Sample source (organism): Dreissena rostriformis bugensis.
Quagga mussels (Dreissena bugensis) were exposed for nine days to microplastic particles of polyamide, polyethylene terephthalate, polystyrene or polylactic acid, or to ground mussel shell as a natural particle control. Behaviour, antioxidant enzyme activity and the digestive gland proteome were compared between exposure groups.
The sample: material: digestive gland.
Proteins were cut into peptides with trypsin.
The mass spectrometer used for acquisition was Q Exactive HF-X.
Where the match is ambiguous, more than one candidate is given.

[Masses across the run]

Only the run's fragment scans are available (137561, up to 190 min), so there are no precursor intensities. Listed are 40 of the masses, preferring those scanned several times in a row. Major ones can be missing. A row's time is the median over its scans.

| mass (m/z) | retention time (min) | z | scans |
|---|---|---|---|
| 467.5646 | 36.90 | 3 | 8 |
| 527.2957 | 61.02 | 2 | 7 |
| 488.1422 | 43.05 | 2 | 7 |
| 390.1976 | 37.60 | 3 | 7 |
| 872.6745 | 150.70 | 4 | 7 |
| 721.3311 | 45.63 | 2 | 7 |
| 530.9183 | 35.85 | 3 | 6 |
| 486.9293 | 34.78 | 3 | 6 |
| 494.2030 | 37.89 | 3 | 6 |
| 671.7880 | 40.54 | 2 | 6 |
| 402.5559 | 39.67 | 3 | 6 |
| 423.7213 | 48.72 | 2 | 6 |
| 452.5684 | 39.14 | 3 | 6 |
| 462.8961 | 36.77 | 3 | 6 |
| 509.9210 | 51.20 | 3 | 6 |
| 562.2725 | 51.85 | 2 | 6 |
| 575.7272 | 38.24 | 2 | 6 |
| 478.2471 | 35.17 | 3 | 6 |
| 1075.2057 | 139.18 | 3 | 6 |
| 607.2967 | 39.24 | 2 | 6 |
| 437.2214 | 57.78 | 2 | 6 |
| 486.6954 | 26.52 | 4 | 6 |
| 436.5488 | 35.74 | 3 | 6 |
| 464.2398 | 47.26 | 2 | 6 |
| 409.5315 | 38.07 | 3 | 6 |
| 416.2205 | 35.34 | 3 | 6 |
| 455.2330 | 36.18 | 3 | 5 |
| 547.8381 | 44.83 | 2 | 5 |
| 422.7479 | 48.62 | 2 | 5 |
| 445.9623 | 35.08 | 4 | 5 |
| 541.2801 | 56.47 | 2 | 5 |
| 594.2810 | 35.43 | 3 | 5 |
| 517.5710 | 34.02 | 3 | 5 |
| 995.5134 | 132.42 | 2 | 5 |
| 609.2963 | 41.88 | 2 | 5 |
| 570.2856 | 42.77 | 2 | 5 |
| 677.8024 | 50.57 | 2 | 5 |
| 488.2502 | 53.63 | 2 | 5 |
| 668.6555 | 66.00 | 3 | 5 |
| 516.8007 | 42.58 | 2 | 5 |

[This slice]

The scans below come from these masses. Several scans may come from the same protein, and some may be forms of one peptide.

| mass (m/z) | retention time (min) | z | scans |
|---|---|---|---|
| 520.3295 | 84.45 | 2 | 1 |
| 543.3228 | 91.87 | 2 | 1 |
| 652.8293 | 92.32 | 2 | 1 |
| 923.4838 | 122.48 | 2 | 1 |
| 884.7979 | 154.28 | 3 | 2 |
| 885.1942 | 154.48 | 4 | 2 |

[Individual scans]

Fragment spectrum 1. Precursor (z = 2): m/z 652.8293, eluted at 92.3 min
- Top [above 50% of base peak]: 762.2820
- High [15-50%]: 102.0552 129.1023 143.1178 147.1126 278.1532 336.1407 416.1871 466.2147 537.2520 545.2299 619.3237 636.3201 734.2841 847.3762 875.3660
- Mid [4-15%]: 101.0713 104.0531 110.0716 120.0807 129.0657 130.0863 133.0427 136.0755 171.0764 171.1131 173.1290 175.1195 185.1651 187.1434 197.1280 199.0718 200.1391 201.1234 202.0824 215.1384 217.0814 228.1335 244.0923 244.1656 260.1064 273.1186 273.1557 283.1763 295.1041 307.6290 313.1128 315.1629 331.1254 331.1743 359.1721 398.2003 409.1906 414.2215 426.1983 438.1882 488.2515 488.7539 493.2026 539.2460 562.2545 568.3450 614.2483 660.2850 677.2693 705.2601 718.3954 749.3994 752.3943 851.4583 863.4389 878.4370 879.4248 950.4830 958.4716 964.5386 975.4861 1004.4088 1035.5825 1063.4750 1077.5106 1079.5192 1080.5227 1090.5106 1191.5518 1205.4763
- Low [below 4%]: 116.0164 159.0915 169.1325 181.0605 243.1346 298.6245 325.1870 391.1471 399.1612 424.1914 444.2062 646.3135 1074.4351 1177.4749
Sequence: LTDQEVAEMIR
Reliability: 90%
Source protein: EF-hand domain-containing protein (DPMN_095709, A0A9D4R433, Dreissena polymorpha)
Fragment ions: imm Q = 101.0713, imm E = 102.0552, imm M = 104.0531, y1 = 175.1195, a2 = 187.1434, b2-H2O = 197.1280, b2 = 215.1384, y8++ = 488.2515, y9-NH3++ = 537.2520, y5 = 619.3237, y6 = 718.3954, y8-NH3 = 958.4716, y8 = 975.4861, y9 = 1090.5106, y10 = 1191.5518

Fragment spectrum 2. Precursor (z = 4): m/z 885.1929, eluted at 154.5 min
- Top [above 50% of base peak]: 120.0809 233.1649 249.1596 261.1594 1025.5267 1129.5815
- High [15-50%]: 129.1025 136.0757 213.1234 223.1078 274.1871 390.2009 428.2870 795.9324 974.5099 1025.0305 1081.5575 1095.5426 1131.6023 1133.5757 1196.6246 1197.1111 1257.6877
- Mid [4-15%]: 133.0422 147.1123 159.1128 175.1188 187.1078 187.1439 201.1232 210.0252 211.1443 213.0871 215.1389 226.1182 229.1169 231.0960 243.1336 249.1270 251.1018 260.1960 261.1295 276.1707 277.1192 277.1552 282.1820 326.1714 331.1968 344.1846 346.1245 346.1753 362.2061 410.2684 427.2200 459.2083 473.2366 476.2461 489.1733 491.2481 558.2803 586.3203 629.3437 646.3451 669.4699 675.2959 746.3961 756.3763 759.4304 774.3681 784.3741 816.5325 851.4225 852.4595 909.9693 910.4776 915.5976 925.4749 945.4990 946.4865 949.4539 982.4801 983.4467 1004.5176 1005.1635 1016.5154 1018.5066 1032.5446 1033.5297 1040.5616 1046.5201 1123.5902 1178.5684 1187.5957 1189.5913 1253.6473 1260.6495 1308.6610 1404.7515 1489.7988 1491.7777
Sequence: TPEWN[+0.9840]EKFLETLTEDIVSFKPSGELGLSDVR
Reliability: 75%
Could also be: TPEWNEKFLETLTEDIVSFKPSGELGLSDVR isolated at M+1 10%
Source protein: TLDc domain-containing protein (DPMN_118903, A0A9D4JNY0, Dreissena polymorpha)
Fragment ions under the best match: imm F = 120.0809, y1 = 175.1188, y2 = 274.1871, int. TED = 346.1245, int. FLE = 390.2009, int. LTED = 459.2083, y4 = 476.2461, int. FLET = 491.2481, y12++ = 629.3437, y6 = 646.3451, y14++ = 746.3961, y7 = 759.4304, y15++ = 795.9324, y16++ = 852.4595, y17++ = 909.9693, y17++ M+1 = 910.4776, y9 = 945.4990, y18++ = 974.5099, y19-NH3++ = 1016.5154, y19++ = 1025.0305, y19++ M+1 = 1025.5267, y10 = 1032.5446, y20++ = 1081.5575, y21-NH3++ = 1123.5902, y11 = 1129.5815, y22-H2O++ = 1187.5957, y22++ = 1196.6246, b21++ = 1253.6473, y12 = 1257.6877, y13 = 1404.7515, y14 = 1491.7777

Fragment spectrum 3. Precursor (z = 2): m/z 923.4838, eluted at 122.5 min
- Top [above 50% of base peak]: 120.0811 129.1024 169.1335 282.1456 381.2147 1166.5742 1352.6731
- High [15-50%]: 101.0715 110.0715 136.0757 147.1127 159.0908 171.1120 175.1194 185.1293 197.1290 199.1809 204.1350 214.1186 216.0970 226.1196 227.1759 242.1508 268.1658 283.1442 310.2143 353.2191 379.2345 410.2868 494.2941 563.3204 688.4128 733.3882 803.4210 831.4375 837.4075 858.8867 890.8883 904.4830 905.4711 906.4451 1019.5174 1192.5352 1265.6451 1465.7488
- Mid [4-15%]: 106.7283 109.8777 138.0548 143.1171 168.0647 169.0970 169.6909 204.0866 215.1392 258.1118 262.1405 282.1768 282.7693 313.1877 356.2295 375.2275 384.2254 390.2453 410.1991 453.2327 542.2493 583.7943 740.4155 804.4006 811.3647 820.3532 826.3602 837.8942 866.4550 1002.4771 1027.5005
Sequence: unidentified

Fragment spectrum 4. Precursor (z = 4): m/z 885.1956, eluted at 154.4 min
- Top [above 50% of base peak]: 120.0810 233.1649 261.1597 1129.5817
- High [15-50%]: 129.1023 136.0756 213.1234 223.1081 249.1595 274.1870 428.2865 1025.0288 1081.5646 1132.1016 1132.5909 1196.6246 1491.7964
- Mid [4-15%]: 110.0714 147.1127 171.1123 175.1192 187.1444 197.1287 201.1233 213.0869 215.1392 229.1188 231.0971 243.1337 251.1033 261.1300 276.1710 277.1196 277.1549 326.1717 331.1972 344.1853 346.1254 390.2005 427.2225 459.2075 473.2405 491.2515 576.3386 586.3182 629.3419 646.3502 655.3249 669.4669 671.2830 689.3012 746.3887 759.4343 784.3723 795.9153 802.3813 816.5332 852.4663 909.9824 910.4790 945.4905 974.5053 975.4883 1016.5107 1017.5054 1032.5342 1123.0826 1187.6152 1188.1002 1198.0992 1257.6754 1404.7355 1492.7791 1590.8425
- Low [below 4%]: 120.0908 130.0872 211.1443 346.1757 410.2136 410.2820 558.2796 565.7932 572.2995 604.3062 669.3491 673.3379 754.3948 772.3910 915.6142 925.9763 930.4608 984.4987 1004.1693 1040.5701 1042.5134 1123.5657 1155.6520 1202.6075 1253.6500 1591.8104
Sequence: TPEWN[+0.9840]EKFLETLTEDIVSFKPSGELGLSDVR
Reliability: 75%
Could also be: TPEWNEKFLETLTEDIVSFKPSGELGLSDVR isolated at M+1 15%
Source protein: TLDc domain-containing protein (DPMN_118903, A0A9D4JNY0, Dreissena polymorpha)
Fragment ions under the best match: imm F = 120.0810, a2 = 171.1123, y1 = 175.1192, int. TL-CO = 187.1444, int. TL-H2O = 197.1287, int. LS = 201.1233, int. ET-H2O = 213.0869, int. TL = 215.1392, int. DI = 229.1188, int. ET = 231.0971, int. FL-CO = 233.1649, int. LE = 243.1337, int. FL = 261.1597, y2 = 274.1870, int. KF = 276.1710, int. TED = 346.1254, int. FLE = 390.2005, int. LTED = 459.2075, int. FLET = 491.2515, y5-NH3 = 572.2995, y12++ = 629.3419, y6 = 646.3502, y14++ = 746.3887, y7 = 759.4343, y15++ = 795.9153, y16++ = 852.4663, y17++ = 909.9824, y17++ M+1 = 910.4790, y9 = 945.4905, y18++ = 974.5053, y19-NH3++ = 1016.5107, y19++ = 1025.0288, y10 = 1032.5342, y20++ = 1081.5646, y21-H2O++ = 1123.0826, y21-NH3++ = 1123.5657, y11 = 1129.5817, y21++ = 1132.1016, y22-H2O++ = 1187.6152, y22-NH3++ = 1188.1002, y22++ = 1196.6246, y12 = 1257.6754, y13 = 1404.7355, y14 = 1491.7964, y15 = 1590.8425

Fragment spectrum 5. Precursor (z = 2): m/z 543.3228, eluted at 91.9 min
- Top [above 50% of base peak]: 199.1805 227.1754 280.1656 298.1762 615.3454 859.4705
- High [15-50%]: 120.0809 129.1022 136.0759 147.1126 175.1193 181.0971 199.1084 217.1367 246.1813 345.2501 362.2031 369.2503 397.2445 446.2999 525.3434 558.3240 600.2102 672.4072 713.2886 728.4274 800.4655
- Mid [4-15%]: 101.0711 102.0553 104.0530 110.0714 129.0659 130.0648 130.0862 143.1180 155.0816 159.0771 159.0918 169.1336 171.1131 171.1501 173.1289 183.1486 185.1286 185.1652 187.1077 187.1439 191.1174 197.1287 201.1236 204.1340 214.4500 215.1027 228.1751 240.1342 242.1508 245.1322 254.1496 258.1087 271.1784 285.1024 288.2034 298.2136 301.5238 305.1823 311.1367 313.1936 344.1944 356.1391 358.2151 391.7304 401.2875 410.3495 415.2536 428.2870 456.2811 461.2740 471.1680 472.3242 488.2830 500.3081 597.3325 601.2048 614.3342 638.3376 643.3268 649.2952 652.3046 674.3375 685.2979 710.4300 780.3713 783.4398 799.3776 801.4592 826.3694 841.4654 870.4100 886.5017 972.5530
Sequence: ILMLGPVGTGK
Reliability: 99%
Source protein: TLDc domain-containing protein (DPMN_118903, A0A9D4JNY0, Dreissena polymorpha)
Fragment ions: imm M = 104.0530, y1-H2O = 129.1022, y1-NH3 = 130.0862, y1 = 147.1126, y2-NH3 = 187.1077, a2 = 199.1805, y2 = 204.1340, b2 = 227.1754, int. GPV = 254.1496, y3 = 305.1823, y4-H2O = 344.1944, b3 = 358.2151, y4 = 362.2031, y5 = 461.2740, y6 = 558.3240, y7-H2O = 597.3325, y7 = 615.3454, y8 = 728.4274, y9-H2O = 841.4654, y9 = 859.4705, y10 = 972.5530

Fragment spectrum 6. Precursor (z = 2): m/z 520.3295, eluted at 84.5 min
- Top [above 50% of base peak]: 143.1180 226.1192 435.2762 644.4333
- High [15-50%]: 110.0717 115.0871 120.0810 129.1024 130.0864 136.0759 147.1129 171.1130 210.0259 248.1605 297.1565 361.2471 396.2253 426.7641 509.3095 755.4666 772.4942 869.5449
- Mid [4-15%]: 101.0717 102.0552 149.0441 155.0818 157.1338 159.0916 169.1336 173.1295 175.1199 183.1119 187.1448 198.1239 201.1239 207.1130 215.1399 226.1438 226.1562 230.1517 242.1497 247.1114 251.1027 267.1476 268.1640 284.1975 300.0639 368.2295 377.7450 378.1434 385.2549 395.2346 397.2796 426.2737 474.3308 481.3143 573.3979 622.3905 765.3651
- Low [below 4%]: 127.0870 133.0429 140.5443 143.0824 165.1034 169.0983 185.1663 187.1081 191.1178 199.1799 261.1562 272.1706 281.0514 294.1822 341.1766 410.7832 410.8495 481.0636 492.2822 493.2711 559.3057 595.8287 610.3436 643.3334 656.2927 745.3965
Sequence: GIPQAVLLTK
Reliability: 65%
Could also be: GIPQAVILTK 30%
Source protein: TLDc domain-containing protein (DPMN_118903, A0A9D4JNY0, Dreissena polymorpha)
Fragment ions under the best match: imm Q = 101.0717, y1-H2O = 129.1024, y1-NH3 = 130.0864, a2 = 143.1180, y1 = 147.1129, b2 = 171.1130, int. LT-CO = 187.1448, int. PQ-CO = 198.1239, int. LT = 215.1399, int. PQ = 226.1192, y2-H2O = 230.1517, y2 = 248.1605, b3 = 268.1640, int. AVL = 284.1975, int. PQA = 297.1565, y3 = 361.2471, a4 = 368.2295, y7-H2O++ = 377.7450, b4 = 396.2253, int. AVLL = 397.2796, y8-H2O++ = 426.2737, y8-NH3++ = 426.7641, y8++ = 435.2762, y4 = 474.3308, int. PQAVL = 509.3095, y5 = 573.3979, int. PQAVLL = 622.3905, y6 = 644.4333, y7-NH3 = 755.4666, y7 = 772.4942, y8 = 869.5449

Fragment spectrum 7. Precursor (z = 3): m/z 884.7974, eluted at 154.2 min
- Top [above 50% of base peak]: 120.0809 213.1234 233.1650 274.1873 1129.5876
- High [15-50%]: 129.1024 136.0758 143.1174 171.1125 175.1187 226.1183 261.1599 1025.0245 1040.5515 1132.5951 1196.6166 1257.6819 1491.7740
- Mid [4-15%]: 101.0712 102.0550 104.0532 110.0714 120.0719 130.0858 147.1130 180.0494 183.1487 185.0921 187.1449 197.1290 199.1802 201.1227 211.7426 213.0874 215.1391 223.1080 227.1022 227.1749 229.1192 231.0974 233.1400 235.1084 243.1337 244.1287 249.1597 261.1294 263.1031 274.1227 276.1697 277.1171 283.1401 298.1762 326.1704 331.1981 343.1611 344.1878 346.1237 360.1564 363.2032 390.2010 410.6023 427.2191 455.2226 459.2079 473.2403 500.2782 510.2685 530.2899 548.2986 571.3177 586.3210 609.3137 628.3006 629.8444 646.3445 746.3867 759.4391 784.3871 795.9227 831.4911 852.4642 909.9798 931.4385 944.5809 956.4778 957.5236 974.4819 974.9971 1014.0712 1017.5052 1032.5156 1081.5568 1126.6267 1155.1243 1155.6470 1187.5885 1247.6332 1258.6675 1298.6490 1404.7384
Sequence: FLETLTEDIVSFKPSGELGLSDVR
Reliability: 99%
Source protein: TLDc domain-containing protein (DPMN_118903, A0A9D4JNY0, Dreissena polymorpha)
Fragment ions: imm E = 102.0550, imm F = 120.0809, int. LG-CO = 143.1174, int. LG = 171.1125, y1 = 175.1187, int. PS = 185.0921, int. TL-CO = 187.1449, int. TL-H2O = 197.1290, int. LS = 201.1227, int. ET-H2O = 213.0874, int. TL = 215.1391, int. DI = 229.1192, int. ET = 231.0974, a2 = 233.1650, int. SF = 235.1084, int. LE = 243.1337, b2 = 261.1599, y2 = 274.1873, int. FK = 276.1697, int. TED = 346.1237, int. SFK = 363.2032, b3 = 390.2010, int. LTED = 459.2079, b4-H2O = 473.2403, y5-H2O = 571.3177, b5-H2O = 586.3210, y6 = 646.3445, y14++ = 746.3867, y7 = 759.4391, y15++ = 795.9227, y16++ = 852.4642, y17++ = 909.9798, b8-H2O = 931.4385, y19++ = 1025.0245, y10 = 1032.5156, y20++ = 1081.5568, y11 = 1129.5876, b21++ = 1132.5951, y22-H2O++ = 1187.5885, y22++ = 1196.6166, y12 = 1257.6819, y13 = 1404.7384, y14 = 1491.7740

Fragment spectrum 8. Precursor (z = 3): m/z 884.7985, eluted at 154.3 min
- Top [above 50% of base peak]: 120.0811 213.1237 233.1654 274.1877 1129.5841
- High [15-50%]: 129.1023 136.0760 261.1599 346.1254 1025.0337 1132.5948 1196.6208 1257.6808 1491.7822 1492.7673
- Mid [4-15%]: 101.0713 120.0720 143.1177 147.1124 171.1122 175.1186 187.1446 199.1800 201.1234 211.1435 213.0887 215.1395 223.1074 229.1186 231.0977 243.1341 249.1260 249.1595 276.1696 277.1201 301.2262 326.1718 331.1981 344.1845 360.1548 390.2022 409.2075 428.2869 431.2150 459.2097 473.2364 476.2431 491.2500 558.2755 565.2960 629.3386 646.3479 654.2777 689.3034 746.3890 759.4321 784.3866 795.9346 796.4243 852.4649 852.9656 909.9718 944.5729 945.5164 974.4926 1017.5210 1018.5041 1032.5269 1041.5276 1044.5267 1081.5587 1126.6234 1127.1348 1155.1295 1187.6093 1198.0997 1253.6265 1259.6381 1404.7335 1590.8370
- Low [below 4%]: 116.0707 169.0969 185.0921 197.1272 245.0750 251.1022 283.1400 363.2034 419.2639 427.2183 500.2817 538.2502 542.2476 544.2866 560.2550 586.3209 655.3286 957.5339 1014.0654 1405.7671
Same precursor as scan 7 and at about the same time. Shared peaks include that scan's y14, y14++, y15++, y16++, y17++, y19++, y20++ and y22++.
Sequence: FLETLTEDIVSFKPSGELGLSDVR
Reliability: 99%
Source protein: TLDc domain-containing protein (DPMN_118903, A0A9D4JNY0, Dreissena polymorpha)
Fragment ions: imm F = 120.0811, int. LG-CO = 143.1177, int. LG = 171.1122, y1 = 175.1186, int. PS = 185.0921, int. TL-CO = 187.1446, int. TL-H2O = 197.1272, int. LS = 201.1234, int. ET-H2O = 213.0887, int. TL = 215.1395, int. DI = 229.1186, int. ET = 231.0977, a2 = 233.1654, int. LE = 243.1341, int. ED = 245.0750, b2 = 261.1599, y2 = 274.1877, int. FK = 276.1696, int. TED = 346.1254, int. SFK = 363.2034, b3 = 390.2022, int. LTED = 459.2097, b4-H2O = 473.2364, y4 = 476.2431, b4 = 491.2500, y11++ = 565.2960, b5-H2O = 586.3209, y12++ = 629.3386, y6 = 646.3479, y14++ = 746.3890, y7 = 759.4321, y15++ = 795.9346, y16++ = 852.4649, y16++ M+1 = 852.9656, y17++ = 909.9718, y9 = 945.5164, y18++ = 974.4926, y19++ = 1025.0337, y10 = 1032.5269, b9-H2O = 1044.5267, y20++ = 1081.5587, y11 = 1129.5841, b21++ = 1132.5948, y22-H2O++ = 1187.6093, y22++ = 1196.6208, y12 = 1257.6808, y13 = 1404.7335, y14 = 1491.7822, y15 = 1590.8370

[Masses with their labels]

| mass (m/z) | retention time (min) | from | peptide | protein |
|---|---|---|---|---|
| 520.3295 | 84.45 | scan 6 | GIPQAVLLTK (I or L uncertain) | TLDc domain-containing protein (A0A9D4JNY0) |
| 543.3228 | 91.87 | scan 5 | ILMLGPVGTGK | TLDc domain-containing protein (A0A9D4JNY0) |
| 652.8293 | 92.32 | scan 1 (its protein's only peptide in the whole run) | LTDQEVAEMIR | EF-hand domain-containing protein (A0A9D4R433) (rests on one peptide) |
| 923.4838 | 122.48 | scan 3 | unlabelled | - |
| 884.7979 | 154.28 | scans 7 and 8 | FLETLTEDIVSFKPSGELGLSDVR | TLDc domain-containing protein (A0A9D4JNY0) |
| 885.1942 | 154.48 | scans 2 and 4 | TPEWN[+0.9840]EKFLETLTEDIVSFKPSGELGLSDVR (uncertain) | TLDc domain-containing protein (A0A9D4JNY0) |

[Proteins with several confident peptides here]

- Scans 2, 4, 5, 6, 7 and 8: 4 peptides of TLDc domain-containing protein (DPMN_118903, A0A9D4JNY0, Dreissena polymorpha). These scans cover residues 193-234 and 371-380 of its 486 residues.